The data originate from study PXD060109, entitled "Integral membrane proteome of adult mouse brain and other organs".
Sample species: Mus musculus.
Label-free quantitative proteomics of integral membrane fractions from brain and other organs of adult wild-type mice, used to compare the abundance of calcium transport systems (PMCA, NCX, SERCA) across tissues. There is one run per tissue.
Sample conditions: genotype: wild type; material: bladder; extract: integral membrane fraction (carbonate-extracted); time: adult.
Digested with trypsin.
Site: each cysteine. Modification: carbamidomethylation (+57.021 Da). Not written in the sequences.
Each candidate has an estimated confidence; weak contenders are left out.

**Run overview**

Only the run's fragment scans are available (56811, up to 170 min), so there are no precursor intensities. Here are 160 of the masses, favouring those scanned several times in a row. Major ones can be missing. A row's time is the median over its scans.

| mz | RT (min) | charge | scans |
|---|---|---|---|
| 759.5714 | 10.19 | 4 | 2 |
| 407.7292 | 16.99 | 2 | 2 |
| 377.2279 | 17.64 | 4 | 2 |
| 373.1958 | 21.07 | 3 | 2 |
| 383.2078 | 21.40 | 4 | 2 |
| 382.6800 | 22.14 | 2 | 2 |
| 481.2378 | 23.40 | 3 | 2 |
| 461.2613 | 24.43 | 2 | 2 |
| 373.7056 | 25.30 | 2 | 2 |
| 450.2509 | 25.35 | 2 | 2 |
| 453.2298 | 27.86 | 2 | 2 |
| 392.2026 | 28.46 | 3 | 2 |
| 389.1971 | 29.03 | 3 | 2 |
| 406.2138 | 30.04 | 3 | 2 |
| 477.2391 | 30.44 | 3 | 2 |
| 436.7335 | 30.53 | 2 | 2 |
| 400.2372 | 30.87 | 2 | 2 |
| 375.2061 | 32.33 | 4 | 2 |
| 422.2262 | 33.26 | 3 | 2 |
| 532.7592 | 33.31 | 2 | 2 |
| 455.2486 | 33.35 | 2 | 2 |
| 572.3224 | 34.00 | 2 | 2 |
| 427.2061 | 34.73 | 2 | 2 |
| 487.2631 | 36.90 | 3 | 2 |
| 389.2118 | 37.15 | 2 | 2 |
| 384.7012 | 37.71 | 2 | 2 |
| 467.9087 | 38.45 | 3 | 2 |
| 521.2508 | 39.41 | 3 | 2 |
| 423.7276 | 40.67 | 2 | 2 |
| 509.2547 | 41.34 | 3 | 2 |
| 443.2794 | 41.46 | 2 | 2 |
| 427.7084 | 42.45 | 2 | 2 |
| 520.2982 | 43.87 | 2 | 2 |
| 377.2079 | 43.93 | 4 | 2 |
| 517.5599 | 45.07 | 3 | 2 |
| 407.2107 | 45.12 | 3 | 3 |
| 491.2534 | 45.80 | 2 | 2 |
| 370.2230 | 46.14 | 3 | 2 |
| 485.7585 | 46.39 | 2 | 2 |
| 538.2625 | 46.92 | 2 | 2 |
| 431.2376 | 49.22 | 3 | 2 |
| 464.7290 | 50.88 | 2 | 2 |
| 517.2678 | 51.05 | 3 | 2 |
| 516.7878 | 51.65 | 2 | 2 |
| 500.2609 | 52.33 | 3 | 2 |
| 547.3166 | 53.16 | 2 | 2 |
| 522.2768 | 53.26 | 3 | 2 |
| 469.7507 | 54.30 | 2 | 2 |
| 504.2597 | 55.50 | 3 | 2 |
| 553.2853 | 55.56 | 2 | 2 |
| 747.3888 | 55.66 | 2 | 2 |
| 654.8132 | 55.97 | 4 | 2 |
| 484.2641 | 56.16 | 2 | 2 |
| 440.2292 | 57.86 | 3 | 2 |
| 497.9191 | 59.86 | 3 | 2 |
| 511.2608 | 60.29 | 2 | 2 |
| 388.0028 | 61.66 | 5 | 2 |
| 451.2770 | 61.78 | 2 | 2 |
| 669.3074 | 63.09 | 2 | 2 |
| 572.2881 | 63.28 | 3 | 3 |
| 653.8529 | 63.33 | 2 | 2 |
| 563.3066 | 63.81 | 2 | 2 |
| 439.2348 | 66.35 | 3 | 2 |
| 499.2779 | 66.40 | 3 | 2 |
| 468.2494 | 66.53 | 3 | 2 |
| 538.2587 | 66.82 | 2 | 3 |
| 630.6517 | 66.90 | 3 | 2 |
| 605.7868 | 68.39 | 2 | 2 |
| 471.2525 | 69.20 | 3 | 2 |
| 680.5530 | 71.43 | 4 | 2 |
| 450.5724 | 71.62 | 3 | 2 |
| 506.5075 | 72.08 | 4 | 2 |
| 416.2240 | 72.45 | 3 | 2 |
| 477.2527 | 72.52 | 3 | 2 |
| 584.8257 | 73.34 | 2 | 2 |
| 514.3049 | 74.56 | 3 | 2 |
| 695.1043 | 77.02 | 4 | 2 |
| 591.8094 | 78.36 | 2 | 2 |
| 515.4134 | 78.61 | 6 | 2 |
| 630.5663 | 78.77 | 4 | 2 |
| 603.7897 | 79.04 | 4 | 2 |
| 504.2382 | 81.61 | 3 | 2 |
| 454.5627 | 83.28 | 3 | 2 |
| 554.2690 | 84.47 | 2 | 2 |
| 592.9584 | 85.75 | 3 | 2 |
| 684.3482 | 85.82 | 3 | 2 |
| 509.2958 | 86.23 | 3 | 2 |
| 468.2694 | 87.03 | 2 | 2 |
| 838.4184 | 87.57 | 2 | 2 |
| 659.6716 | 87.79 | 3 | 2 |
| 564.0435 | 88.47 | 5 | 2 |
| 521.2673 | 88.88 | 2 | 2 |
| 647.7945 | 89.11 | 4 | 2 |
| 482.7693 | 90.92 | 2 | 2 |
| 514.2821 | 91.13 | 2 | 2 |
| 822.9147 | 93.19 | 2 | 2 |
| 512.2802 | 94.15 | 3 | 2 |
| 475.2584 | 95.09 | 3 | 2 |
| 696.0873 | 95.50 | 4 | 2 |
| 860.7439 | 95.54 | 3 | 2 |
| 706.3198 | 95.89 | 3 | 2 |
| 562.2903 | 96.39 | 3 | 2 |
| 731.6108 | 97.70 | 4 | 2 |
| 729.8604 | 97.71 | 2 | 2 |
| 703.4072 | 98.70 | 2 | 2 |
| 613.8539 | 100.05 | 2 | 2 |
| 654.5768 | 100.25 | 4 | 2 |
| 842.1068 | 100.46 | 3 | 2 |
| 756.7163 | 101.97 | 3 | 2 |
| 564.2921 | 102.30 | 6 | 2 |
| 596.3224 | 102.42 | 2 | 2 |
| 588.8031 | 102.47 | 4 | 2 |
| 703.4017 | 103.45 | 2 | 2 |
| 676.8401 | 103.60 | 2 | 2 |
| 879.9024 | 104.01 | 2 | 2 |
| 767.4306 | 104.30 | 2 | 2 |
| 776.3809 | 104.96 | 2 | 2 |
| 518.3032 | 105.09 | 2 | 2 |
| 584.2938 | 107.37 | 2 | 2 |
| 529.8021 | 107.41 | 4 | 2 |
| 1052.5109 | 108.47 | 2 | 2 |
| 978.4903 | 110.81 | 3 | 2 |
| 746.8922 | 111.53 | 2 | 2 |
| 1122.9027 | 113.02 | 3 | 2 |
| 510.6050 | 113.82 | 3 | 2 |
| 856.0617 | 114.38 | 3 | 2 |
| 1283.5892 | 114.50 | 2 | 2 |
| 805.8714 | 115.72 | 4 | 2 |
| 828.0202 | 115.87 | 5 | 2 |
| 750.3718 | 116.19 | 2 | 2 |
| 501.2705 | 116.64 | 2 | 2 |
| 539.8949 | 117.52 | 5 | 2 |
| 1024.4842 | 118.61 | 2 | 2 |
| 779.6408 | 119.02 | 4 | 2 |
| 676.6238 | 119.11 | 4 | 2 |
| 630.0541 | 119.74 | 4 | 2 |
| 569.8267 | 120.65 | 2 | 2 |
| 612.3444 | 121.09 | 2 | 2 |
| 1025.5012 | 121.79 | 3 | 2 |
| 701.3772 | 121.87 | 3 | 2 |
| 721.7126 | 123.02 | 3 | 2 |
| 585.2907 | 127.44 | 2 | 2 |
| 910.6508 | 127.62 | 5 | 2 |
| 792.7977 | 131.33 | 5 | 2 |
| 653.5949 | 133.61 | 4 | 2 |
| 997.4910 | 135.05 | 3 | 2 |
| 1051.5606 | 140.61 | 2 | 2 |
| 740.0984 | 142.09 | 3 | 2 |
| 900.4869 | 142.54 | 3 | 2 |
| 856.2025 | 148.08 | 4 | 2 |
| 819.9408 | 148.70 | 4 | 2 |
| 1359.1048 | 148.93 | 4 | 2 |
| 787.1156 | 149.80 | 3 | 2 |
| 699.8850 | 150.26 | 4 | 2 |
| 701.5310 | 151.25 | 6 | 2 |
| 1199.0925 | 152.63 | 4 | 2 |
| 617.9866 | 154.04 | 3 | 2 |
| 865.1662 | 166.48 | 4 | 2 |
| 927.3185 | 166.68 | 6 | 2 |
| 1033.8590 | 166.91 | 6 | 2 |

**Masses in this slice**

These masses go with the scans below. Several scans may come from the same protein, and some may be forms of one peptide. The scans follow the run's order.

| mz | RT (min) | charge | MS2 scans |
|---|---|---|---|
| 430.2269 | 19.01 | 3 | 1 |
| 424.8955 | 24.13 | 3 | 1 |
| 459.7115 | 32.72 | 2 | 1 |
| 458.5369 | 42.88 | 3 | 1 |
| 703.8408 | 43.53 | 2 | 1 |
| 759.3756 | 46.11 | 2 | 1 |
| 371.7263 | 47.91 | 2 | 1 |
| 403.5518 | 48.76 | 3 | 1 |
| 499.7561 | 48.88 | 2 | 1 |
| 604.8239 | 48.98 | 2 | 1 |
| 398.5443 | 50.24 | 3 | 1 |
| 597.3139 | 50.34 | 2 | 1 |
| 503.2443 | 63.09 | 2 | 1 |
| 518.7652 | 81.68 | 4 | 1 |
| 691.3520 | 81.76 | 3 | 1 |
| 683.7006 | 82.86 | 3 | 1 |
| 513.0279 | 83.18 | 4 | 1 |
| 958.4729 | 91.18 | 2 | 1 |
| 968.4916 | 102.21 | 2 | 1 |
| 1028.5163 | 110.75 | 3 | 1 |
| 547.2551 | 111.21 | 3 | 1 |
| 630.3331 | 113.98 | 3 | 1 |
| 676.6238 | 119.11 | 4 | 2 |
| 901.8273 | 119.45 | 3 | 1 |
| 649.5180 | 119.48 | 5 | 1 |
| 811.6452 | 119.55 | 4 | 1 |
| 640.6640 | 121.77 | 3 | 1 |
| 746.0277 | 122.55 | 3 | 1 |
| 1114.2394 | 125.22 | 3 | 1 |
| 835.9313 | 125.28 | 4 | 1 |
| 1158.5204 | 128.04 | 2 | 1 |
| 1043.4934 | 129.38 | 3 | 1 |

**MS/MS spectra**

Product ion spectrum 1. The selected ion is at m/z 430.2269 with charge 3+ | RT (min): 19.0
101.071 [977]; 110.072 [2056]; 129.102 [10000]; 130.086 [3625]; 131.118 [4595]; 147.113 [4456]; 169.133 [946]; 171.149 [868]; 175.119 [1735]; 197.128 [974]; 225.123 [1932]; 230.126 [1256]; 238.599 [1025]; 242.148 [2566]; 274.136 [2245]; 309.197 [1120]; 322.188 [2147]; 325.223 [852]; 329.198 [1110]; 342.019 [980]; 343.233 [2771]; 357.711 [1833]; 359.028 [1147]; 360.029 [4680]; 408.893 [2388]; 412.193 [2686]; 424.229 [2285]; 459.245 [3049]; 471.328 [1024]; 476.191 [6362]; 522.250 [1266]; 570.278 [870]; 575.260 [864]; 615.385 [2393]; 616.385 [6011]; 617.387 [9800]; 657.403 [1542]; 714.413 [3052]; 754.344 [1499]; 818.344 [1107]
Candidate sequences:
  M(+15.99)RGDVGGEKPVK [99%]
Source protein: Synemin (Synm, Q70IV5)
Assigned peaks: 129.102 y1-H2O, 476.191 b4, 147.113 y1, 130.086 y1-NH3, 714.413 y7, 343.233 y3, 412.193 b4-CH4SO, 408.893 prec-CH4SO(3+), 357.711 y7(2+), 754.344 b8-CH4SO, 522.250 b10(2+), 329.198 y6(2+), 818.344 b8, 238.599 b4(2+), 471.328 y4, 575.260 b5, 325.223 y3-H2O

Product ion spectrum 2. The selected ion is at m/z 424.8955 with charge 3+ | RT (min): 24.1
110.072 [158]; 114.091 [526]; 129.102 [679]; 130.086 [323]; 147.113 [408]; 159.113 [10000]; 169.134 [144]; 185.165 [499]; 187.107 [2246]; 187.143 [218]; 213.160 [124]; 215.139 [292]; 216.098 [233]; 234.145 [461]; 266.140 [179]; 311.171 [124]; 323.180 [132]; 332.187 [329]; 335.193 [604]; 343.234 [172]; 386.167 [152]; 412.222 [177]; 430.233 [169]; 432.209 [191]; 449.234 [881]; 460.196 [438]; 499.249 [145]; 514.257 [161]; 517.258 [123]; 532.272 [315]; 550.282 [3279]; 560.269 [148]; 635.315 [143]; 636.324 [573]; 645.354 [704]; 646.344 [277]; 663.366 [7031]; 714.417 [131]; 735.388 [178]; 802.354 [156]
Relative to scan 1, the neutral mass is about 15.99 Da lighter. Recurring here: that scan's y1, y3 and y7. Moved by the same mass, divided by the ion's charge: that scan's b4 to 460.196, b8 to 802.354, b10(2+) to 514.257.
Candidate sequences:
  MRGDVGGEKPVK [90%]
Source protein: Synemin (Synm, Q70IV5)
Assigned peaks: 129.102 y1-H2O, 460.196 b4, 147.113 y1, 130.086 y1-NH3, 343.234 y3, 514.257 b10(2+), 802.354 b8, 714.417 y7

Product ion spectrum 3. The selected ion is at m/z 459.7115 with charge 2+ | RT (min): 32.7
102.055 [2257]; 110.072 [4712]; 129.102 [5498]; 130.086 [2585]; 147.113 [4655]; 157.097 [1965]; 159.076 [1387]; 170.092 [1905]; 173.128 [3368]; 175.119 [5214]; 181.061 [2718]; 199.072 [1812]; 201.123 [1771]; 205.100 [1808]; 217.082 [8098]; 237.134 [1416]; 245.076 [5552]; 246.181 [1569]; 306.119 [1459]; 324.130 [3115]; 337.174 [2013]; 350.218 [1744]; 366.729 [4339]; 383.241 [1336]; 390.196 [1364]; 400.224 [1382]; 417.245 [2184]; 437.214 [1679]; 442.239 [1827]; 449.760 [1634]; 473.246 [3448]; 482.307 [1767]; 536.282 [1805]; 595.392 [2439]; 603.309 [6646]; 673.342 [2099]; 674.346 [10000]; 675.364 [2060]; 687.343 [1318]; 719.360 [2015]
Candidate sequences:
  DEAGEIER [95%]
Source protein: Synemin (Synm, Q70IV5)
Assigned peaks: 674.346 y6, 217.082 a2, 603.309 y5, 245.076 b2, 175.119 y1, 102.055 imm(E), 417.245 y3

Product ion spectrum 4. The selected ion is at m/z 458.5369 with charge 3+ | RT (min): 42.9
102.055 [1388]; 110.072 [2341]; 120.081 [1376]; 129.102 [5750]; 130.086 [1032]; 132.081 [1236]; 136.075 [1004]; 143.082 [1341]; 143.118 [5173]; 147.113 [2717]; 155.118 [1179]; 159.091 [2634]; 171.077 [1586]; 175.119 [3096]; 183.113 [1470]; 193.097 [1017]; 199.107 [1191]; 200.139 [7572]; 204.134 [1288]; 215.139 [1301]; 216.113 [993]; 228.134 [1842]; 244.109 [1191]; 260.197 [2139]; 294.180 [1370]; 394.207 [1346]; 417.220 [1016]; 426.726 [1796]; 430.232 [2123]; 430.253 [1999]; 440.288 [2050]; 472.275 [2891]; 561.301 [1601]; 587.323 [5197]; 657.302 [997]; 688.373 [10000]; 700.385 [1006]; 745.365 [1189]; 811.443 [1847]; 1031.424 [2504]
Candidate sequences:
  VGWGEEDSEHTK [60%]
Source protein: Synemin (Synm, Q70IV5), if the peptide is right
Assigned peaks: 129.102 a2, 147.113 y1, 159.091 imm(W), 1031.424 y9, 110.072 imm(H), 102.055 imm(E), 130.086 y1-NH3

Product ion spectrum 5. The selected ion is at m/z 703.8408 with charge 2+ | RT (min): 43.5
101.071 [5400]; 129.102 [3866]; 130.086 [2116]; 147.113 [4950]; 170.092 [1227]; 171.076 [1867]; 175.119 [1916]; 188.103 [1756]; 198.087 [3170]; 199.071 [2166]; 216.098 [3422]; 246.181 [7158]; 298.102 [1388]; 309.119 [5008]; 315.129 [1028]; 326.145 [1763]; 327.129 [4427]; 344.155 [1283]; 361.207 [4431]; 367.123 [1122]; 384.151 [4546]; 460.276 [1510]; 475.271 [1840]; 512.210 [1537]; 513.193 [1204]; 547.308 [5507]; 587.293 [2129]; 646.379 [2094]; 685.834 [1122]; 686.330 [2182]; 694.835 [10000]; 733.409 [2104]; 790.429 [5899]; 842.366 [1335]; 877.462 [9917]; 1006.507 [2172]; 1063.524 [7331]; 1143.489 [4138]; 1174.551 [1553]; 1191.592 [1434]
Candidate sequences:
  QSQGESGSVSVDVK [99%]
Source protein: Synemin (Synm, Q70IV5)
Assigned peaks: 694.835 prec-H2O(2+), 877.462 y9, 1063.524 y11, 246.181 y2, 790.429 y8, 547.308 y5, 101.071 a1, 147.113 y1, 384.151 b4-NH3, 361.207 y3, 327.129 b3-NH3, 1143.489 b12-H2O, 129.102 y1-H2O, 216.098 b2, 198.087 b2-H2O, 1006.507 y10, 199.071 b2-NH3, 587.293 y12-H2O(2+), 130.086 y1-NH3, 733.409 y7, 646.379 y6, 326.145 b3-H2O, 188.103 a2, 1174.551 y12-NH3, 512.210 b5-H2O, 460.276 y4, 1191.592 y12, 842.366 b9-H2O, 344.155 b3, 513.193 b5-NH3, 315.129 internal QGE

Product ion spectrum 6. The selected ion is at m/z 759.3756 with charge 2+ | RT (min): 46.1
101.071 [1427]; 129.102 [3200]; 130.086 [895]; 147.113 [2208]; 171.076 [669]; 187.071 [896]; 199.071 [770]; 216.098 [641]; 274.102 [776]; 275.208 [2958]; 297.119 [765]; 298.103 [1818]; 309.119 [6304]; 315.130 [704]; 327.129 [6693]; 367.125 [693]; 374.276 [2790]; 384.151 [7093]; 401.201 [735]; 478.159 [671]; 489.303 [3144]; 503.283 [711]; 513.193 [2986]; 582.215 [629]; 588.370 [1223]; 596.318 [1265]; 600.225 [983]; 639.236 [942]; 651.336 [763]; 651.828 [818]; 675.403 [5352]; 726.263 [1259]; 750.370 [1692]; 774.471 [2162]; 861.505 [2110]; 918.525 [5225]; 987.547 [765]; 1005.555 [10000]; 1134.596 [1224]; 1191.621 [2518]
Candidate sequences:
  (-17.03)-QSQGESGSVSVDVKK [99%]
Source protein: Synemin (Synm, Q70IV5)
Assigned peaks: 1005.555 y10, 384.151 b4, 327.129 b3, 309.119 b3-H2O, 675.403 y6, 918.525 y9, 129.102 y1-H2O, 489.303 y4, 513.193 b5, 275.208 y2, 374.276 y3, 1191.621 y12, 147.113 y1, 774.471 y7, 861.505 y8, 750.370 prec-H2O(2+), 101.071 imm(Q), 596.318 y12(2+), 726.263 b8-H2O, 1134.596 y11, 588.370 y5, 600.225 b6, 639.236 b7-H2O, 187.071 internal GE, 130.086 y1-NH3, 651.828 y13-NH3(2+), 274.102 internal GES, 199.071 b2, 987.547 y10-H2O, 297.119 internal QGE-H2O, 651.336 y13-H2O(2+), 401.201 internal VSVD, 503.283 y10(2+), 315.130 internal QGE, 367.125 b4-NH3, 171.076 a2, 216.098 internal SQ, 582.215 b6-H2O

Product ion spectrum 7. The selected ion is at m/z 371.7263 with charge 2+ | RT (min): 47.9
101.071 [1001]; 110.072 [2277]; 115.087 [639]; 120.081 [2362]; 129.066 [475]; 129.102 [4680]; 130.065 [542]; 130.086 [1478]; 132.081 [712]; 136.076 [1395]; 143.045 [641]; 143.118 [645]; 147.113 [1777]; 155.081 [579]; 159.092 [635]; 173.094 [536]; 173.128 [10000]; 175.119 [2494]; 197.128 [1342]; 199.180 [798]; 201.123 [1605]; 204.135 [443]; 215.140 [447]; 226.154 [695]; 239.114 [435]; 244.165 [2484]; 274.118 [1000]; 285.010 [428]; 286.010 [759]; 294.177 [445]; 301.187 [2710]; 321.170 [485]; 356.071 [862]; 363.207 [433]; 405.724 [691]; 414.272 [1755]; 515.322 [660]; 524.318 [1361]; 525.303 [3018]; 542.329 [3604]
Candidate sequences:
  SLQLGPK [99%]
Source protein: Synemin (Synm, Q70IV5)
Assigned peaks: 173.128 a2, 129.102 y1-H2O, 542.329 y5, 525.303 y5-NH3, 301.187 y3, 244.165 y2, 147.113 y1, 414.272 y4, 201.123 b2, 130.086 y1-NH3, 101.071 imm(Q), 226.154 y2-H2O, 155.081 internal GP

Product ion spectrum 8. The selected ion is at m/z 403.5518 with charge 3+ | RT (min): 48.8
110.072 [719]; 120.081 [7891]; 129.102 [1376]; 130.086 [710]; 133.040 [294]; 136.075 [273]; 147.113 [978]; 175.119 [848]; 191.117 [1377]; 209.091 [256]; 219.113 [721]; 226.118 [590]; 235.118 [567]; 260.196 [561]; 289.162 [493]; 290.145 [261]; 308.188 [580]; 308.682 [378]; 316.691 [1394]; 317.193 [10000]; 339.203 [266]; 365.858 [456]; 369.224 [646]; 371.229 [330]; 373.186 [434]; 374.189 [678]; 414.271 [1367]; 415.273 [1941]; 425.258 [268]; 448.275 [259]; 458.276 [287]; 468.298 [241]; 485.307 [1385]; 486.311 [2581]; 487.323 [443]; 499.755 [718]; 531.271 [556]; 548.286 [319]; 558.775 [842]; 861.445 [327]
Candidate sequences:
  IPHEFHTSIK [99%]
Source protein: Synemin (Synm, Q70IV5)
Assigned peaks: 120.081 imm(F), 129.102 y1-H2O, 147.113 y1, 110.072 imm(H), 499.755 y8(2+), 130.086 y1-NH3, 260.196 y2, 365.858 y9(3+), 861.445 y7, 548.286 y9(2+), 448.275 y4

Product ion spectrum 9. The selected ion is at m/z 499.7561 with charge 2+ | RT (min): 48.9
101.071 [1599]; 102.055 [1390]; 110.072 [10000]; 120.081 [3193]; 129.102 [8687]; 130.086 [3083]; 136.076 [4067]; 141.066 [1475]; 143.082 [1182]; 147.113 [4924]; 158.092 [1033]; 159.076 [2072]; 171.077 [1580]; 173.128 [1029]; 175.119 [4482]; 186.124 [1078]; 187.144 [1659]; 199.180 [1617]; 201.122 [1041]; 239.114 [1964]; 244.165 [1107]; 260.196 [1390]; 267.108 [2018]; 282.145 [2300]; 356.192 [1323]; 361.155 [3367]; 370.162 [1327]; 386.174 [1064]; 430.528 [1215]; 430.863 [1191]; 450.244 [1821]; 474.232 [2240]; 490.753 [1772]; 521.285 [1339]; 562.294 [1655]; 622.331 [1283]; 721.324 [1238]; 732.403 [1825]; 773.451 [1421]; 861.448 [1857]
Against scan 8, this peptide measures about 210.14 Da lighter. The peaks in common include that scan's y1, y2 and y7.
Candidate sequences:
  HEFHTSIK [95%]
Source protein: Synemin (Synm, Q70IV5)
Assigned peaks: 110.072 imm(H), 129.102 y1-H2O, 147.113 y1, 361.155 b6-H2O(2+), 120.081 imm(F), 130.086 y1-NH3, 267.108 b2, 239.114 a2, 861.448 y7, 732.403 y6, 490.753 prec-H2O(2+), 102.055 imm(E), 260.196 y2, 370.162 b6(2+), 201.122 internal SI, 173.128 internal SI-CO

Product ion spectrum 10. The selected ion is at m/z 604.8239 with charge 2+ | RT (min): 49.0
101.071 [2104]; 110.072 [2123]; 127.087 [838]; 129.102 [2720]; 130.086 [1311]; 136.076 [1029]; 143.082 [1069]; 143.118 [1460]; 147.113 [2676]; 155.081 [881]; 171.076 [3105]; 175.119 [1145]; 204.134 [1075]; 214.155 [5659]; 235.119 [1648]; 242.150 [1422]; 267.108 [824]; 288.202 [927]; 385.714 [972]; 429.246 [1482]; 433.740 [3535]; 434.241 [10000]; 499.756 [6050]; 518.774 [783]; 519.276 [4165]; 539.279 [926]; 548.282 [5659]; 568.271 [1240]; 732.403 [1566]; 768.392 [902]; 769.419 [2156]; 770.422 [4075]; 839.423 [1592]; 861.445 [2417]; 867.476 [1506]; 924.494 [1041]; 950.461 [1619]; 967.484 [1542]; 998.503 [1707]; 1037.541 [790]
Same neutral mass as scan 8, at another charge and at about the same time. Shared peaks include that scan's y1, y7, y8(2+) and y9(2+).
Candidate sequences:
  IPHEFHTSIK [99%]
Source protein: Synemin (Synm, Q70IV5)
Assigned peaks: 499.756 y8(2+), 548.282 y9(2+), 129.102 y1-H2O, 147.113 y1, 861.445 y7, 110.072 imm(H), 998.503 y8, 732.403 y6, 130.086 y1-NH3, 539.279 y9-H2O(2+)

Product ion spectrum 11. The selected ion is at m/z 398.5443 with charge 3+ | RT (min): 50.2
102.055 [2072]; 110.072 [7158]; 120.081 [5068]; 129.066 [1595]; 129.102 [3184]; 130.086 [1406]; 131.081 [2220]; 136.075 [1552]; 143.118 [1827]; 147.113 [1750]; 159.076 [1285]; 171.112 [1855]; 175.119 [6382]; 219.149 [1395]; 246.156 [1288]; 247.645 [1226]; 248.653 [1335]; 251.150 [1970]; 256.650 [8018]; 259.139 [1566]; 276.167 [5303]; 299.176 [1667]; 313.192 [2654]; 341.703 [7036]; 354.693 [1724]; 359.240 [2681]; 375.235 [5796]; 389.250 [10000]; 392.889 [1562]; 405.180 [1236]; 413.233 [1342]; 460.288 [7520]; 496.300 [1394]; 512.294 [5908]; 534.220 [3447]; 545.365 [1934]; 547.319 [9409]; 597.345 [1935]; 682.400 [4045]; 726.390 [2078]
Candidate sequences:
  M(+15.99)KEELSALTR [99%]
Source protein: Synemin (Synm, Q70IV5)
Assigned peaks: 389.250 y3, 547.319 y5, 460.288 y4, 175.119 y1, 276.167 y2, 534.220 b4, 102.055 imm(E), 259.139 y2-NH3, 405.180 b3
Probable co-eluting peptide: QQLVETHLAR, 3+, precursor 398.89. Ions: 246.156 y2, 359.240 y3, 496.300 y4, 597.345 y5, 726.390 y6

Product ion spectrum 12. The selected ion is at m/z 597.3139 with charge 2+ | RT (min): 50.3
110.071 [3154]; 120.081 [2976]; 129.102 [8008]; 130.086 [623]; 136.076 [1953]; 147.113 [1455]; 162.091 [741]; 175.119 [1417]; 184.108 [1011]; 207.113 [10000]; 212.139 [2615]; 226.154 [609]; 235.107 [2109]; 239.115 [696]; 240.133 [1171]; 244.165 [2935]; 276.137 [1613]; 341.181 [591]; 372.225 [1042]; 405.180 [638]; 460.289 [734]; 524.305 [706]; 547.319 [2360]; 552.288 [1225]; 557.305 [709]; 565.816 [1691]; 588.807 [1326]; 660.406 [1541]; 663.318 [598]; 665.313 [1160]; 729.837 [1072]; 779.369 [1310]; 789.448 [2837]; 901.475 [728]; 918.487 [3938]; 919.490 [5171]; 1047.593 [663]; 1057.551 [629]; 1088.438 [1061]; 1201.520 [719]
The same neutral mass as scan 11, in a different charge state and at about the same time. The peaks in common include scan 11's b3, y1, y4 and y5.
Candidate sequences:
  M(+15.99)KEELSALTR [99%]
Source protein: Synemin (Synm, Q70IV5)
Assigned peaks: 918.487 y8, 789.448 y7, 212.139 b2-CH4SO, 547.319 y5, 276.137 b2, 660.406 y6, 175.119 y1, 588.807 prec-NH3(2+), 372.225 y3-NH3, 460.289 y4, 405.180 b3, 341.181 b3-CH4SO

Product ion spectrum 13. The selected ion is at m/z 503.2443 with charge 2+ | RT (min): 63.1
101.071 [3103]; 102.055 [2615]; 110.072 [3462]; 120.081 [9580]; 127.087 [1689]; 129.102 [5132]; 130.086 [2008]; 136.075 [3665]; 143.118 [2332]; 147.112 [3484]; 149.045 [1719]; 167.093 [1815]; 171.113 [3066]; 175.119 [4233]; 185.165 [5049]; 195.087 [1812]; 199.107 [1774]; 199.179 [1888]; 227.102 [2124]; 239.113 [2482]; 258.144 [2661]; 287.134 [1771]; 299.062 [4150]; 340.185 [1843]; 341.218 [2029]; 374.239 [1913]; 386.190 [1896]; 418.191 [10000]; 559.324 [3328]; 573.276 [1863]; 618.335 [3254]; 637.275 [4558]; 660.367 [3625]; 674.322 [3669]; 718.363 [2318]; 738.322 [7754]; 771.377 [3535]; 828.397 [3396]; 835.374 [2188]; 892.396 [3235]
Candidate sequences:
  LGPTEM(+15.99)WR [99%]
Source protein: Synemin (Synm, Q70IV5)
Assigned peaks: 418.191 y6(2+), 738.322 y5, 637.275 y4, 175.119 y1, 674.322 y5-CH4SO, 771.377 y6-CH4SO, 828.397 y7-CH4SO, 892.396 y7, 171.113 b2, 102.055 imm(E), 143.118 a2, 835.374 y6, 386.190 y6-CH4SO(2+), 573.276 y4-CH4SO

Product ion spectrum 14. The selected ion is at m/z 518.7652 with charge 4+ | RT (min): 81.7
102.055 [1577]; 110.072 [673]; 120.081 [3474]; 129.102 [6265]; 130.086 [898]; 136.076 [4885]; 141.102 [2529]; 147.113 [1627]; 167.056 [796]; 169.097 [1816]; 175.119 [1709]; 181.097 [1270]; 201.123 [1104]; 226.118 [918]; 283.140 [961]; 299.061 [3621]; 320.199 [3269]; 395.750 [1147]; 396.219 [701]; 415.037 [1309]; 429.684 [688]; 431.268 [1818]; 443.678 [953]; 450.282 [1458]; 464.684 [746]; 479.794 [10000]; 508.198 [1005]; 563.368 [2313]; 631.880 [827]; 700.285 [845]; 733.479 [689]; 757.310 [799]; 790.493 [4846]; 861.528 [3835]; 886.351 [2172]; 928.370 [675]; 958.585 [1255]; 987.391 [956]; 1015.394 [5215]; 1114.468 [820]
Candidate sequences:
  SPDREDGEEVPAGGILFKR [99%]
Source protein: Synemin (Synm, Q70IV5)
Assigned peaks: 479.794 y9(2+), 1015.394 b9, 790.493 y7, 861.528 y8, 120.081 imm(F), 320.199 y9(3+), 141.102 internal PA-CO, 563.368 y4, 886.351 b8, 431.268 y8(2+), 169.097 internal PA, 175.119 y1, 102.055 imm(E), 450.282 y3, 958.585 y9, 395.750 y7(2+), 508.198 b9(2+), 283.140 internal PAGG, 443.678 b8(2+), 226.118 internal PAG, 700.285 b6, 1114.468 b10, 757.310 b7, 733.479 y6

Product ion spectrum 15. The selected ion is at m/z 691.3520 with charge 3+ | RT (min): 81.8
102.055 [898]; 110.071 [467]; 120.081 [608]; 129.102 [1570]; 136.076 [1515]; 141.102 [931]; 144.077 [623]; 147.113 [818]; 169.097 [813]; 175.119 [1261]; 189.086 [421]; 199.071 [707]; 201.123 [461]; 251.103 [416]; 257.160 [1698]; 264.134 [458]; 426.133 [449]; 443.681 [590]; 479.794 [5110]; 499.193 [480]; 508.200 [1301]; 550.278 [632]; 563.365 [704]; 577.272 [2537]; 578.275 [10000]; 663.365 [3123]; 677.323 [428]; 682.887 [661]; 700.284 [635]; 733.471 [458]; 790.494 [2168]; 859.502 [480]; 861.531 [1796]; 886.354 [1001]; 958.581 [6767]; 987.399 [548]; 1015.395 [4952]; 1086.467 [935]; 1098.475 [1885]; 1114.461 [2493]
The same neutral mass as scan 14, in a different charge state and at about the same time. Shared peaks include that scan's b10, y1, y4, y6, y7, y8, y9 and y9(2+).
Candidate sequences:
  SPDREDGEEVPAGGILFKR [99%]
Source protein: Synemin (Synm, Q70IV5)
Assigned peaks: 958.581 y9, 479.794 y9(2+), 1015.395 b9, 1114.461 b10, 790.494 y7, 861.531 y8, 508.200 b9(2+), 175.119 y1, 886.354 b8, 1086.467 a10, 141.102 internal PA-CO, 102.055 imm(E), 169.097 internal PA, 563.365 y4, 700.284 b6, 120.081 imm(F), 443.681 b8(2+), 987.399 a9, 499.193 b9-H2O(2+), 733.471 y6

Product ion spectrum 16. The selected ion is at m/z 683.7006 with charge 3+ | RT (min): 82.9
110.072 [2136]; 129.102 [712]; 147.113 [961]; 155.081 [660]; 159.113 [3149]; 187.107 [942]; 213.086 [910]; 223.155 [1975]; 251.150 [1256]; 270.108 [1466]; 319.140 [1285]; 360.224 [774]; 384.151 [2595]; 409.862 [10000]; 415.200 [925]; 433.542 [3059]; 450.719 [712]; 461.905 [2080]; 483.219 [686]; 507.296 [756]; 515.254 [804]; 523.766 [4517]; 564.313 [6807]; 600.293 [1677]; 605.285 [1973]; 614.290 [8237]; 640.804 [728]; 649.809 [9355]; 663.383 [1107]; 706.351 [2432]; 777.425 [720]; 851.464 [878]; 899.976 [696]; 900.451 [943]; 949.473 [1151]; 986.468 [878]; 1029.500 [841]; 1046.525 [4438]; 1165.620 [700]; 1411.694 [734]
Candidate sequences:
  HITLGPHQSQVSTEVIFR [60%]
Source protein: Synemin (Synm, Q70IV5), if the peptide is right
Assigned peaks: 110.072 imm(H), 223.155 a2, 251.150 b2, 663.383 y5, 851.464 y7, 1165.620 y10, 899.976 y16(2+)

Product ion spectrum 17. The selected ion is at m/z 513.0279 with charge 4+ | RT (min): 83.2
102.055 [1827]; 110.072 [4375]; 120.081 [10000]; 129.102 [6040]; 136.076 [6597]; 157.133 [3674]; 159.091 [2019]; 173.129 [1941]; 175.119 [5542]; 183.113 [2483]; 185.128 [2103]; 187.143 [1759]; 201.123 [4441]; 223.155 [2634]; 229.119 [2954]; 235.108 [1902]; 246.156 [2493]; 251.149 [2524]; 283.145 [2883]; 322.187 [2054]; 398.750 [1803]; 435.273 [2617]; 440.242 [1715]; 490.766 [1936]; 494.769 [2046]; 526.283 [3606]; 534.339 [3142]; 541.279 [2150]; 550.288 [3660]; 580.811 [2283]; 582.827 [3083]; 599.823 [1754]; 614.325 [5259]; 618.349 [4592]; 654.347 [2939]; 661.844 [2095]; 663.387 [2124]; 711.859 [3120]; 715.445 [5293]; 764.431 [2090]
Candidate sequences:
  HITLGPHQSQVSTEVIFR [99%]
Source protein: Synemin (Synm, Q70IV5)
Assigned peaks: 120.081 imm(F), 175.119 y1, 110.072 imm(H), 550.288 b10(2+), 534.339 y4, 223.155 a2, 435.273 y3, 251.149 b2, 541.279 b10-H2O(2+), 663.387 y5, 764.431 y6, 322.187 y2, 102.055 imm(E), 599.823 b11(2+)

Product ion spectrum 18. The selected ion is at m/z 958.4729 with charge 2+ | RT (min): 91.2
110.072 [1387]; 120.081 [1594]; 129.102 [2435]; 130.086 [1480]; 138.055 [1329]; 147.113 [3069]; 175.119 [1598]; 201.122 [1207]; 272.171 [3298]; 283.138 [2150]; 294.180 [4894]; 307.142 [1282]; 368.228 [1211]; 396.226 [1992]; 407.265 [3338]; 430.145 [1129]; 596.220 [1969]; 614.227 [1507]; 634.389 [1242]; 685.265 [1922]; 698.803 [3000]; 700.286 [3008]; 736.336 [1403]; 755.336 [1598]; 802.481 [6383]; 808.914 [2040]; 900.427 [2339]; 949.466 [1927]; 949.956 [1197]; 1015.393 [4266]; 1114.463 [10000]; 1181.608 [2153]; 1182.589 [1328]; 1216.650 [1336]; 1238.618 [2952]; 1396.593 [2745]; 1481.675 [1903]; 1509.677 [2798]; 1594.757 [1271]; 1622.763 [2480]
Against scan 14, the neutral mass is about 156.10 Da lighter. Recurring here: scan 14's b6, b9 and b10. Moved by the same mass: scan 14's y3 to 294.180 (y2 here), y4 to 407.265 (y3 here), y7 to 634.389 (y6 here), y9 to 802.481 (y8 here).
Candidate sequences:
  SPDREDGEEVPAGGILFK [99%]
Source protein: Synemin (Synm, Q70IV5)
Assigned peaks: 1114.463 b10, 802.481 y8, 294.180 y2, 1015.393 b9, 407.265 y3, 147.113 y1, 700.286 b6, 698.803 b14(2+), 1509.677 b15, 1396.593 b14, 1622.763 b16, 129.102 y1-H2O, 283.138 internal PAGG, 808.914 y15(2+), 396.226 internal PAGGI, 949.466 prec-H2O(2+), 1481.675 a15, 755.336 b15(2+), 120.081 imm(F), 130.086 y1-NH3, 1216.650 y12, 1594.757 a16, 634.389 y6, 949.956 prec-NH3(2+)

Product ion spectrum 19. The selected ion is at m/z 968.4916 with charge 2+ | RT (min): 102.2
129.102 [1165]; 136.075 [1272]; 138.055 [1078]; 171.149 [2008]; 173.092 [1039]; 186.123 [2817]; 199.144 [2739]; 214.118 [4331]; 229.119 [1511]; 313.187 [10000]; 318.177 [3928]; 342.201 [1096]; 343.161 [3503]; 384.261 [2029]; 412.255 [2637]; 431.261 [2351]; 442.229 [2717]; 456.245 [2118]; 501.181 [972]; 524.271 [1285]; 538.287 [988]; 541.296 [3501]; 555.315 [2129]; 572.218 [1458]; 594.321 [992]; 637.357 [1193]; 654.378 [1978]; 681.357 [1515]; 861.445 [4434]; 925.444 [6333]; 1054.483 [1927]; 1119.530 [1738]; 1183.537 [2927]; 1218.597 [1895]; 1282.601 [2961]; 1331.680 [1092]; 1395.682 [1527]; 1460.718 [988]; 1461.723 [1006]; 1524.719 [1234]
Candidate sequences:
  VVNVEIVEEPM(+15.99)SYIGGGK [99%]
Source protein: Synemin (Synm, Q70IV5)
Assigned peaks: 313.187 b3, 925.444 y9, 861.445 y9-CH4SO, 214.118 internal VN, 318.177 y4, 343.161 internal NVE, 541.296 b5, 1282.601 y12, 1183.537 y11, 186.123 y2-H2O, 199.144 b2, 442.229 internal VNVE, 412.255 b4, 431.261 y5, 456.245 internal NVEI, 384.261 a4, 171.149 a2, 654.378 b6, 1054.483 y10, 1218.597 y12-CH4SO, 1119.530 y11-CH4SO, 1395.682 y13, 681.357 y7, 229.119 internal VE, 524.271 b5-NH3, 136.075 imm(Y), 1524.719 y14, 637.357 b6-NH3, 129.102 y1-H2O, 342.201 internal VEI, 1331.680 y13-CH4SO, 1461.723 y14-CH4SO iso1, 594.321 y6, 1460.718 y14-CH4SO

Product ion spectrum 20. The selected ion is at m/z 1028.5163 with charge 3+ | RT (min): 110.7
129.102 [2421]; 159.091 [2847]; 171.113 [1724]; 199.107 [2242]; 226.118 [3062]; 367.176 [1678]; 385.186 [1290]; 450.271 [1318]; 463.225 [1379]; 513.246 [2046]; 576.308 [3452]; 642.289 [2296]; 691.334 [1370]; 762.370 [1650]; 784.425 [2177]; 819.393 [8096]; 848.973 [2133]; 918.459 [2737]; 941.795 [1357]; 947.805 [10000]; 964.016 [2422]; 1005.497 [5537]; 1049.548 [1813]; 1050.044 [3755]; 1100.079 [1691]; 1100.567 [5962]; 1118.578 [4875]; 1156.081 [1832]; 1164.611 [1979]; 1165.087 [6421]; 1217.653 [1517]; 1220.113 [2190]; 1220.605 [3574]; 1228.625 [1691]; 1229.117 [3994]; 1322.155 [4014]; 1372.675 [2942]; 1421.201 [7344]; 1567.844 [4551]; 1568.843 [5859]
Candidate sequences:
  GSVPTWQETGDTEKPGPVVLSVGADISGSGR [90%]
Source protein: Synemin (Synm, Q70IV5)
Assigned peaks: 819.393 y9, 1100.567 y12-H2O, 1568.843 y17 iso1, 1005.497 y11, 1118.578 y12, 1567.844 y17, 1229.117 y25(2+) iso1, 1050.044 y22(2+) iso1, 1220.605 y25-NH3(2+) iso1, 576.308 y6, 226.118 b3-H2O, 159.091 imm(W), 918.459 y10, 642.289 internal PTWQE, 199.107 internal PT, 1220.113 y25-NH3(2+), 784.425 y17(2+), 513.246 internal PTWQ, 1156.081 y24-NH3(2+), 1049.548 y22(2+), 171.113 internal PT-CO, 1100.079 y23(2+), 1228.625 y25(2+), 367.176 internal PTW-H2O, 762.370 y8, 1217.653 y13, 463.225 y5, 691.334 y7, 450.271 internal PGPVV, 385.186 internal PTW

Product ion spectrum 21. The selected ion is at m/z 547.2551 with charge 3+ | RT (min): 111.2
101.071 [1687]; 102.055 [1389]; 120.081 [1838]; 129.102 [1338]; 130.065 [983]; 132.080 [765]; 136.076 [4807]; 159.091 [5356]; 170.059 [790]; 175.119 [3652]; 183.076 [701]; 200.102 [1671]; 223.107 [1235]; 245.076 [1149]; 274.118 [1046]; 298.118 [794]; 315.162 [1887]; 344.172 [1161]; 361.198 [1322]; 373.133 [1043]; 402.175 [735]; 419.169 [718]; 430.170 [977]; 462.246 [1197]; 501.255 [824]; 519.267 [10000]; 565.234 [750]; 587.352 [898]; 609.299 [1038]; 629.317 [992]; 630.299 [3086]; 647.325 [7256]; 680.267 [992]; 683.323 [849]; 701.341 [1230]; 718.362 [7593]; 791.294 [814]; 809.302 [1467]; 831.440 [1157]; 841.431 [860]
Candidate sequences:
  YSWQDEIAQGTWR [99%]
Source protein: Synemin (Synm, Q70IV5)
Assigned peaks: 519.267 y4, 718.362 y6, 647.325 y5, 159.091 imm(W), 136.076 imm(Y), 175.119 y1, 630.299 y5-NH3, 315.162 y5-H2O(2+), 101.071 imm(Q), 200.102 internal AQ, 809.302 b6, 102.055 imm(E), 361.198 y2, 223.107 a2, 701.341 y6-NH3, 462.246 y3, 344.172 y2-NH3, 831.440 y7, 245.076 internal DE, 274.118 internal SW, 373.133 internal QDE, 680.267 b5, 629.317 y5-H2O, 430.170 internal WQD, 501.255 y4-H2O, 791.294 b6-H2O, 565.234 b4, 402.175 internal SWQ, 419.169 b3-H2O

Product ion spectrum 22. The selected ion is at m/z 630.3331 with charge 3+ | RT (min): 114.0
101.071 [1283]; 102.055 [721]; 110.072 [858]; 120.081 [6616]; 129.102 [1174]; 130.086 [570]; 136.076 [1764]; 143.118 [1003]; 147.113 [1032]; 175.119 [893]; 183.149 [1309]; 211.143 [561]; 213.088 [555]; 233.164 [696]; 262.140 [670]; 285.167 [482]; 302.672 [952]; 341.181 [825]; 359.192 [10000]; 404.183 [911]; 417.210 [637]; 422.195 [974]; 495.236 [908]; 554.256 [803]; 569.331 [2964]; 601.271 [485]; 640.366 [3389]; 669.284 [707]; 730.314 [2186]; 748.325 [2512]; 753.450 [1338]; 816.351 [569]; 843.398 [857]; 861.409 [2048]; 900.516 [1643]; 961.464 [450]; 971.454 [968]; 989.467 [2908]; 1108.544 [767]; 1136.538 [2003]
Candidate sequences:
  EGFREEIQFIAPIPDK [99%]
Source protein: Synemin (Synm, Q70IV5)
Assigned peaks: 359.192 y3, 120.081 imm(F), 640.366 y6, 569.331 y5, 989.467 b8, 748.325 b6, 730.314 b6-H2O, 861.409 b7, 1136.538 b9, 900.516 y8, 753.450 y7, 183.149 internal PI-CO, 101.071 imm(Q), 129.102 y1-H2O, 147.113 y1, 971.454 b8-H2O, 495.236 b8(2+), 843.398 b7-H2O, 341.181 y3-H2O, 1108.544 a9, 102.055 a1, 262.140 y2, 130.086 y1-NH3, 211.143 internal PI, 213.088 internal PD, 601.271 b5-H2O, 285.167 y5(2+)

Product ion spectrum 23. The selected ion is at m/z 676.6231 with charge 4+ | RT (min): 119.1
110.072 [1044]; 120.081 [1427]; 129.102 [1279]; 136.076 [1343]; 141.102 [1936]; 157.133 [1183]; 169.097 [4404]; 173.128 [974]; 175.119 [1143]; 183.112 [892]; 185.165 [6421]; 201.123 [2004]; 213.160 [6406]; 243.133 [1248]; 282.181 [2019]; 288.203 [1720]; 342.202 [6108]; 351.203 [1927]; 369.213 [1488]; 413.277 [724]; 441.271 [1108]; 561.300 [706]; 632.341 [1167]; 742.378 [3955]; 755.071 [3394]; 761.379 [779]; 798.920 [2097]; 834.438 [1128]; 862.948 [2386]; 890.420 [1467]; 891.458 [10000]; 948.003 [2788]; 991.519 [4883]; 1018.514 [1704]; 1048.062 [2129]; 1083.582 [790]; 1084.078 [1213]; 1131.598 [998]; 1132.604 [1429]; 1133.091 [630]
Candidate sequences:
  VLEVPALSLGGAIGSAHLKEEASGELR [99%]
Source protein: Synemin (Synm, Q70IV5)
Assigned peaks: 891.458 y18(2+), 185.165 a2, 213.160 b2, 342.202 b3, 991.519 y20(2+), 169.097 internal PA, 742.378 y14(2+), 755.071 y23(3+), 948.003 y19(2+), 862.948 y17(2+), 1048.062 y21(2+), 798.920 y15(2+), 282.181 internal PAL, 201.123 internal LS, 141.102 internal PA-CO, 288.203 y2, 1018.514 y9, 369.213 internal PALS, 890.420 y8, 243.133 internal LE, 1084.078 y22(2+) iso1, 632.341 y6, 175.119 y1, 834.438 y16(2+), 441.271 b4, 110.072 imm(H), 1131.598 y10, 173.128 internal LS-CO, 183.112 internal LS-H2O, 1083.582 y22(2+), 761.379 y7, 413.277 a4, 561.300 y5

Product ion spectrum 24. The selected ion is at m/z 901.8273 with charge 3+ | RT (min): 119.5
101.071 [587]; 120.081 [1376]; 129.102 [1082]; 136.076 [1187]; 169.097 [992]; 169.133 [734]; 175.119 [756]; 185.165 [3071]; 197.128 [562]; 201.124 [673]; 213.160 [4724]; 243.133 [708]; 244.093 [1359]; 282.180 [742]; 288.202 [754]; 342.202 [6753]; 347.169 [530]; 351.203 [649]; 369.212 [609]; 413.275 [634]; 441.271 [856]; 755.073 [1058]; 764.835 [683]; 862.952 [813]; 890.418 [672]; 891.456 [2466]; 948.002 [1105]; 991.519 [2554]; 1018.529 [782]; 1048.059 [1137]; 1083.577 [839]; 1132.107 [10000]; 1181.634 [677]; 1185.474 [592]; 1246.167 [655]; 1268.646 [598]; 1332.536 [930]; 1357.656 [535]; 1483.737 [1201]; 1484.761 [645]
Same neutral mass as scan 23, at another charge and at about the same time. Recurring here: that scan's y8, y9, y17(2+), y18(2+), y19(2+), y20(2+), y21(2+) and y22(2+).
Candidate sequences:
  VLEVPALSLGGAIGSAHLKEEASGELR [99%]
Source protein: Synemin (Synm, Q70IV5)
Assigned peaks: 1132.107 y23(2+), 342.202 b3, 213.160 b2, 185.165 a2, 991.519 y20(2+), 891.456 y18(2+), 1483.737 y14, 1048.059 y21(2+), 948.002 y19(2+), 169.097 internal PA, 441.271 b4, 1083.577 y22(2+), 862.952 y17(2+), 1018.529 y9, 175.119 y1, 288.202 y2, 282.180 internal PAL, 169.133 internal VP-CO, 243.133 internal LE, 1181.634 y24(2+), 201.124 internal LS, 890.418 y8, 1246.167 y25(2+), 413.275 a4, 369.212 internal PALS, 1268.646 y11, 197.128 internal VP

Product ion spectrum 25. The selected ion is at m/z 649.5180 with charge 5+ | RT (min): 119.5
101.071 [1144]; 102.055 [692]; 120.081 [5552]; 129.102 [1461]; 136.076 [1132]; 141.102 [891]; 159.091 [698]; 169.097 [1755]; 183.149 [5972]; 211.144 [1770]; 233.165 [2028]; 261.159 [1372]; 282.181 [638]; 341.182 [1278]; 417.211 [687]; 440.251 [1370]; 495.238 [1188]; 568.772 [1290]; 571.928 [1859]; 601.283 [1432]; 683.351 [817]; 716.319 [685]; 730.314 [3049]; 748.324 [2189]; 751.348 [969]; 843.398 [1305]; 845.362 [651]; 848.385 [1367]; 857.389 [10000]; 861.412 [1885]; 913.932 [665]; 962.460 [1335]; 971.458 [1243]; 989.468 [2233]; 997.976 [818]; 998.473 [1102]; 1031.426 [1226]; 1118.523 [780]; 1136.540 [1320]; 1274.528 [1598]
Against scan 22, the neutral mass is about 1354.58 Da heavier. Shared peaks include scan 22's b6, b7, b8, b8(2+) and b9. Moved by the same mass, divided by the ion's charge: that scan's y5(2+) to 962.460 (y17(2+) here).
Candidate sequences:
  EGFREEIQFIAPIPDKVGWGEEDSEHTK [99%]
Source protein: Synemin (Synm, Q70IV5)
Assigned peaks: 857.389 y15(2+), 183.149 internal PI-CO, 120.081 imm(F), 730.314 b6-H2O, 989.468 b8, 748.324 b6, 233.165 internal FI-CO, 861.412 b7, 571.928 y15(3+), 211.144 internal PI, 169.097 internal AP, 1274.528 y11, 129.102 y1-H2O, 261.159 internal FI, 440.251 internal PDKV, 848.385 y15-H2O(2+), 962.460 y17(2+), 1136.540 b9, 843.398 b7-H2O, 568.772 b9(2+), 341.182 internal PDK, 971.458 b8-H2O, 1031.426 y9, 495.238 b8(2+), 101.071 imm(Q), 998.473 y18(2+) iso1, 751.348 y13(2+), 141.102 internal AP-CO, 997.976 y18(2+), 683.351 internal PDKVGW, 1118.523 b9-H2O, 159.091 imm(W), 102.055 a1, 716.319 y6, 913.932 y16(2+), 845.362 y7, 282.181 internal IAP

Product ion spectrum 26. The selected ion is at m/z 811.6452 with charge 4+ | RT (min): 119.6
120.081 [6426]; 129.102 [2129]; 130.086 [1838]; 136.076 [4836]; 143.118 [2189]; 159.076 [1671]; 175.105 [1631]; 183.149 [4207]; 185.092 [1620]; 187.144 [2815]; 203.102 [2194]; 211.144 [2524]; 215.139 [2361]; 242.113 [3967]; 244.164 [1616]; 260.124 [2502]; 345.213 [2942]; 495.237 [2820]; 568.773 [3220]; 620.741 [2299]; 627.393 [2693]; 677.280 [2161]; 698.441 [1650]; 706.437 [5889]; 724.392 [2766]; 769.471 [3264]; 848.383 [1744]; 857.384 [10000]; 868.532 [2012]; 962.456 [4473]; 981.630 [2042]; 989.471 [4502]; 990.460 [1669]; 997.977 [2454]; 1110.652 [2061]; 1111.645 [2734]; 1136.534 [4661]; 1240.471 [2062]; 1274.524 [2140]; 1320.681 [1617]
Same neutral mass as scan 25, in a different charge state and at about the same time. The peaks in common include scan 25's b8, b8(2+), b9, b9(2+), y11, y15(2+), y17(2+) and y18(2+).
Candidate sequences:
  EGFREEIQFIAPIPDKVGWGEEDSEHTK [60%]
Source protein: Synemin (Synm, Q70IV5), if the peptide is right
Assigned peaks: 857.384 y15(2+), 120.081 imm(F), 1136.534 b9, 989.471 b8, 962.456 y17(2+), 183.149 internal PI-CO, 568.773 b9(2+), 495.237 b8(2+), 211.144 internal PI, 997.977 y18(2+), 1274.524 y11, 129.102 y1-H2O, 130.086 y1-NH3, 848.383 y15-H2O(2+), 159.076 a2
Probable co-eluting peptide: TGSETHSDFYDIVLVAAPLNRK, 3+, precursor 811.75. Ions: 627.393 y5, 769.471 y7, 868.532 y8, 1240.471 b11

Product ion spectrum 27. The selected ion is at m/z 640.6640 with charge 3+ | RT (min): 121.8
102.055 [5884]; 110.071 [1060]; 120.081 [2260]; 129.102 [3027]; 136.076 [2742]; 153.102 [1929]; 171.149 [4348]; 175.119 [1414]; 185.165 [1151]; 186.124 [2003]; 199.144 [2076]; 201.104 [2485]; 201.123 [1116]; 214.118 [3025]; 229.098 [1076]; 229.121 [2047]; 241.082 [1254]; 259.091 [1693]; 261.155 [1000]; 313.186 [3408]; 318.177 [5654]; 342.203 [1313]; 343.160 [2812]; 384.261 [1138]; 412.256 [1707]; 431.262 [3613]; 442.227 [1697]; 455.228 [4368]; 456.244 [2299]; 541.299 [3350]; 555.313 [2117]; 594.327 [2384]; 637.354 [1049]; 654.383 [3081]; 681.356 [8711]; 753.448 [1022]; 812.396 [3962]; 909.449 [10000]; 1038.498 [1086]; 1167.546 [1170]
Against scan 19, the neutral mass is about 16.00 Da lighter. The peaks in common include scan 19's b3, b4, b5, b6, y4, y5, y6 and y7. Shifted by that mass: scan 19's y9 to 909.449, y10 to 1038.498, y11 to 1167.546.
Candidate sequences:
  VVNVEIVEEPMSYIGGGK [99%]
Source protein: Synemin (Synm, Q70IV5)
Assigned peaks: 909.449 y9, 681.356 y7, 102.055 imm(E), 318.177 y4, 455.228 y9(2+), 171.149 a2, 812.396 y8, 431.262 y5, 313.186 b3, 541.299 b5, 654.383 b6, 129.102 y1-H2O, 214.118 internal VN, 343.160 internal NVE, 136.076 imm(Y), 201.104 internal PM-CO, 594.327 y6, 456.244 internal NVEI, 199.144 b2, 186.124 y2-H2O, 412.256 b4, 442.227 internal VNVE, 259.091 internal EE, 342.203 internal VEI, 241.082 internal EE-H2O, 1167.546 y11, 384.261 a4, 1038.498 y10, 229.098 internal PM, 637.354 b6-NH3, 753.448 b7, 261.155 y3

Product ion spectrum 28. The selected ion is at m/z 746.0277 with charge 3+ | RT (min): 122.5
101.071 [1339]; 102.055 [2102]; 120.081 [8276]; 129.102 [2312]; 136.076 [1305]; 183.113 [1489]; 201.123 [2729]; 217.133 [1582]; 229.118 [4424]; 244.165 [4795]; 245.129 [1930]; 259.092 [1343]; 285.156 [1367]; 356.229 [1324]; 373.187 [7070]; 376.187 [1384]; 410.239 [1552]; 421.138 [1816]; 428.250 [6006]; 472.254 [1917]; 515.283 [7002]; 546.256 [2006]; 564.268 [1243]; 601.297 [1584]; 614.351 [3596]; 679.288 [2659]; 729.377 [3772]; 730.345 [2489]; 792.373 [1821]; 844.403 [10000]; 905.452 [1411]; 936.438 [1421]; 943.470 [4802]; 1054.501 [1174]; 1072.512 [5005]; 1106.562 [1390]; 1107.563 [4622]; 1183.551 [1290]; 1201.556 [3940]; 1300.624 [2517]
Candidate sequences:
  IDFSTPFQVEEVDDVSPSPK [99%]
Source protein: Synemin (Synm, Q70IV5)
Assigned peaks: 844.403 y8, 120.081 imm(F), 373.187 internal PFQ, 515.283 y5, 428.250 y4, 1072.512 y10, 943.470 y9, 244.165 y2, 229.118 b2, 1201.556 y11, 729.377 y7, 614.351 y6, 201.123 a2, 1300.624 y12, 129.102 y1-H2O, 102.055 imm(E), 546.256 b5-H2O, 245.129 internal PF, 472.254 internal PFQV, 601.297 internal PFQVE, 217.133 internal PF-CO, 410.239 y4-H2O, 936.438 b8, 376.187 b3, 259.092 internal EE, 101.071 imm(Q), 1183.551 y11-H2O, 564.268 b5, 1054.501 y10-H2O

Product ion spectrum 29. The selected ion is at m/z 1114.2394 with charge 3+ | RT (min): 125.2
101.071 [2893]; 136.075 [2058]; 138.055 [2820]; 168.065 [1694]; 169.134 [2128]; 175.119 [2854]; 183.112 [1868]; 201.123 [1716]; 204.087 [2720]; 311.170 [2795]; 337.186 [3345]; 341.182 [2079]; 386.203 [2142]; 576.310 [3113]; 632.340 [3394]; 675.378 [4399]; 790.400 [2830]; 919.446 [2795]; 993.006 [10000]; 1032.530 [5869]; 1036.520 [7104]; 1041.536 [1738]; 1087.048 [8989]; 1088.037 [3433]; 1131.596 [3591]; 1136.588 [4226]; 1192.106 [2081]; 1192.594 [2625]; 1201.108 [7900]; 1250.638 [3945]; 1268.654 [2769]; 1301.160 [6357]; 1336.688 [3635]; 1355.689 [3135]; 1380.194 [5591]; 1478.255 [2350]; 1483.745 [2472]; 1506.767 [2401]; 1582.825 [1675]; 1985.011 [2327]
Candidate sequences:
  VTQGPVSATVEVTSPTGFVQSHVLEDVSQSVR [99%]
Source protein: Synemin (Synm, Q70IV5)
Assigned peaks: 993.006 y18(2+), 1087.048 y20(2+), 1201.108 y22(2+), 1036.520 y19(2+), 1301.160 y24(2+), 1032.530 y9, 1380.194 y26(2+), 675.378 y6, 1136.588 y21(2+), 1250.638 y23(2+), 1336.688 y25(2+), 1131.596 y10, 1355.689 y12, 576.310 y5, 101.071 imm(Q), 175.119 y1, 790.400 y7, 311.170 b3-H2O, 919.446 y8, 1268.654 y11, 1192.594 y22-NH3(2+), 1483.745 y13, 1506.767 y29(2+), 1478.255 y28(2+), 1985.011 y18, 386.203 b4, 1192.106 y22-H2O(2+), 341.182 internal GPVS, 183.112 b2-H2O, 201.123 b2, 1582.825 y14

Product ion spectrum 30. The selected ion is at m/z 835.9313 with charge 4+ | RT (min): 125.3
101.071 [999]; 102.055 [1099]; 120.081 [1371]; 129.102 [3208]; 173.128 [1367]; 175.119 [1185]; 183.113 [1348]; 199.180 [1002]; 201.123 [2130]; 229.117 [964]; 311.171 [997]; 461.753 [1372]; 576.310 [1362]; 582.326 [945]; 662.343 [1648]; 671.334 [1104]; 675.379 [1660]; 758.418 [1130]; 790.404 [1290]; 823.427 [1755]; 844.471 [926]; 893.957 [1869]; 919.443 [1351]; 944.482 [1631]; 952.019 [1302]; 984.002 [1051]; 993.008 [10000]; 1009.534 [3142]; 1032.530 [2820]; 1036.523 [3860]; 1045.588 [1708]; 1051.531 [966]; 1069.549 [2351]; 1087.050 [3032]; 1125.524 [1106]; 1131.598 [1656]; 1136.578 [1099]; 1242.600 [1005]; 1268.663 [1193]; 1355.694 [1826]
Same neutral mass as scan 29, in a different charge state and at about the same time. Shared peaks include that scan's y9, y10, y11, y12, y18(2+), y19(2+), y20(2+) and y21(2+).
Candidate sequences:
  VTQGPVSATVEVTSPTGFVQSHVLEDVSQSVR [99%]
Source protein: Synemin (Synm, Q70IV5)
Assigned peaks: 993.008 y18(2+), 1036.523 y19(2+), 1087.050 y20(2+), 1032.530 y9, 1069.549 b11, 201.123 b2, 893.957 y16(2+), 1355.694 y12, 823.427 b9-H2O, 675.379 y6, 1131.598 y10, 662.343 y18(3+), 944.482 y17(2+), 120.081 imm(F), 173.128 a2, 576.310 y5, 919.443 y8, 183.113 b2-H2O, 790.404 y7, 1268.663 y11, 175.119 y1, 102.055 imm(E), 1136.578 y21(2+), 984.002 y18-H2O(2+), 101.071 imm(Q), 311.171 b3-H2O, 1051.531 b11-H2O, 229.117 internal VE, 582.326 b6

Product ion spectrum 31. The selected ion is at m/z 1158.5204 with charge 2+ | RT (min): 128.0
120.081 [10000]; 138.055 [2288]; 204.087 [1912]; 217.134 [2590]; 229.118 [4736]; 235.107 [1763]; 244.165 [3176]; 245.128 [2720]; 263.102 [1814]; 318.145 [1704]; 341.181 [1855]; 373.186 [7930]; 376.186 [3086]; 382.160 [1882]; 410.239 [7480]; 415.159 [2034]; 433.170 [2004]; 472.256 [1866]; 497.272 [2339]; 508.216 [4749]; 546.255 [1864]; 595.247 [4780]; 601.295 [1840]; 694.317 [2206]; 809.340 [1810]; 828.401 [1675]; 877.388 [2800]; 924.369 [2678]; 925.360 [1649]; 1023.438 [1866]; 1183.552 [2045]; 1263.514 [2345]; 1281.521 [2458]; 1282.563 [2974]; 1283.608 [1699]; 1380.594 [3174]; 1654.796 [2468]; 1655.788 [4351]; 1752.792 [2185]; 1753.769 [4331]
Compared with scan 28, this peptide measures about 79.96 Da heavier. Recurring here: scan 28's b2, b3 and y2. Shifted by that mass: scan 28's y4 to 508.216, y5 to 595.247, y6 to 694.317, y7 to 809.340, y8 to 924.369.
Candidate sequences:
  IDFSTPFQVEEVDDVSPS(+79.97)PK [99%]
Source protein: Synemin (Synm, Q70IV5)
Assigned peaks: 120.081 imm(F), 373.186 internal PFQ, 410.239 y4-H3PO4, 595.247 y5, 508.216 y4, 229.118 b2, 1655.788 y15-H3PO4 iso1, 244.165 y2, 1380.594 y12, 376.186 b3, 245.128 internal PF, 924.369 y8, 217.134 internal PF-CO, 1654.796 y15-H3PO4, 1281.521 y11, 1263.514 y11-H2O, 497.272 y5-H3PO4, 694.317 y6, 1183.552 y11-H3PO4, 472.256 internal PFQV, 1023.438 y9, 546.255 b5-H2O, 601.295 internal PFQVE, 263.102 internal DF, 809.340 y7, 235.107 internal FS

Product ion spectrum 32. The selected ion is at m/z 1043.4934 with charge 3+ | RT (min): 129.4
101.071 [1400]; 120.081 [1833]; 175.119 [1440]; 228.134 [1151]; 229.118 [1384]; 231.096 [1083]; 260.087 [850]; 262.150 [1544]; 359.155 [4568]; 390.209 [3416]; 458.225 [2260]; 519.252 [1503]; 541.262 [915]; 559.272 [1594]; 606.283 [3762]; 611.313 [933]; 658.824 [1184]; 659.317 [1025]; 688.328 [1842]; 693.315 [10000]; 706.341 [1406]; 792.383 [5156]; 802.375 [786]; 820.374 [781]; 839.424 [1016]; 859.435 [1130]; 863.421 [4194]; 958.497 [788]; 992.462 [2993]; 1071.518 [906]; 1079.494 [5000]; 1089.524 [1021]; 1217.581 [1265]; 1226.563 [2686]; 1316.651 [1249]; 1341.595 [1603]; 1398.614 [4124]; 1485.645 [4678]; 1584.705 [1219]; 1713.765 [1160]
Candidate sequences:
  TEQVTFGGPTAQVVEVSGDFSEAVSSEGASR [99%]
Source protein: Synemin (Synm, Q70IV5)
Assigned peaks: 693.315 y7, 792.383 y8, 1079.494 y11, 1485.645 y15, 359.155 b3, 863.421 y9, 1398.614 y14, 606.283 y6, 390.209 y4, 992.462 y10, 1226.563 y12, 458.225 b4, 688.328 b6-H2O, 120.081 imm(F), 1341.595 y13, 559.272 b5, 262.150 y2, 519.252 y5, 175.119 y1, 706.341 b6, 101.071 imm(Q), 229.118 internal VE, 1217.581 b12, 1316.651 b13, 1584.705 y16, 1713.765 y17, 228.134 internal QV, 231.096 b2, 1089.524 b11, 541.262 b5-H2O, 1071.518 b11-H2O, 260.087 internal SGD, 802.375 b8-H2O

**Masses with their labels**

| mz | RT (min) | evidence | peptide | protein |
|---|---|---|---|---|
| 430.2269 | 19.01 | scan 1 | M(+15.99)RGDVGGEKPVK | Synm |
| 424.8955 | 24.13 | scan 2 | MRGDVGGEKPVK | Synm |
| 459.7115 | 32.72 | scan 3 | DEAGEIER | Synm |
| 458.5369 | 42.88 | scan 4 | VGWGEEDSEHTK (uncertain) | Synm, if the peptide is right |
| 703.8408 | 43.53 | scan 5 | QSQGESGSVSVDVK | Synm |
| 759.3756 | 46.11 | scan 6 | (-17.03)-QSQGESGSVSVDVKK | Synm |
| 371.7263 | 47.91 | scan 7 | SLQLGPK | Synm |
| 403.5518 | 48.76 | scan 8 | IPHEFHTSIK | Synm |
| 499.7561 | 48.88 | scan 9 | HEFHTSIK | Synm |
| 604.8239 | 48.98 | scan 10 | IPHEFHTSIK | Synm |
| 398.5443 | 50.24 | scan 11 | M(+15.99)KEELSALTR | Synm |
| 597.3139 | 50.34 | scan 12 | M(+15.99)KEELSALTR | Synm |
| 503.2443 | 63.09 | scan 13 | LGPTEM(+15.99)WR | Synm |
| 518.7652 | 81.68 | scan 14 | SPDREDGEEVPAGGILFKR | Synm |
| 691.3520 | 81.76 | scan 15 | SPDREDGEEVPAGGILFKR | Synm |
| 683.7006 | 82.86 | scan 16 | HITLGPHQSQVSTEVIFR (uncertain) | Synm, if the peptide is right |
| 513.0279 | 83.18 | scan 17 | HITLGPHQSQVSTEVIFR | Synm |
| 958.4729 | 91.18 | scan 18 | SPDREDGEEVPAGGILFK | Synm |
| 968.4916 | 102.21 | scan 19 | VVNVEIVEEPM(+15.99)SYIGGGK | Synm |
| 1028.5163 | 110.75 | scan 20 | GSVPTWQETGDTEKPGPVVLSVGADISGSGR | Synm |
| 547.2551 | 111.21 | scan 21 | YSWQDEIAQGTWR | Synm |
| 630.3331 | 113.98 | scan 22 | EGFREEIQFIAPIPDK | Synm |
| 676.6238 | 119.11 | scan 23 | VLEVPALSLGGAIGSAHLKEEASGELR | Synm |
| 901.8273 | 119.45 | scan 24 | VLEVPALSLGGAIGSAHLKEEASGELR | Synm |
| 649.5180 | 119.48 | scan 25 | EGFREEIQFIAPIPDKVGWGEEDSEHTK | Synm |
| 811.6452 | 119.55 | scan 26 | EGFREEIQFIAPIPDKVGWGEEDSEHTK (uncertain) | Synm, if the peptide is right |
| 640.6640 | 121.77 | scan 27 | VVNVEIVEEPMSYIGGGK | Synm |
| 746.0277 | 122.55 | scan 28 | IDFSTPFQVEEVDDVSPSPK | Synm |
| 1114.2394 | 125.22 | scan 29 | VTQGPVSATVEVTSPTGFVQSHVLEDVSQSVR | Synm |
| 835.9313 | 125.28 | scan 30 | VTQGPVSATVEVTSPTGFVQSHVLEDVSQSVR | Synm |
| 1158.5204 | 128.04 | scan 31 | IDFSTPFQVEEVDDVSPS(+79.97)PK | Synm |
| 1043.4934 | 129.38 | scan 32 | TEQVTFGGPTAQVVEVSGDFSEAVSSEGASR | Synm |

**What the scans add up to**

- Scans 1, 2, 3, 5, 6, 7, 8, 9, 10, 11, 12, 13, 14, 15, 17, 18, 19, 20, 21, 22, 23, 24, 25, 27, 28, 29, 30, 31 and 32: 21 peptides of Synemin (Synm, Q70IV5). These scans cover residues 745-782, 864-876, 879-917, 929-938, 964-988, 1022-1029, 1049-1067, 1094-1125, 1129-1167, 1171-1219 and 1262-1296 of its 1561 residues. Scans 4, 16 and 26 may belong here too.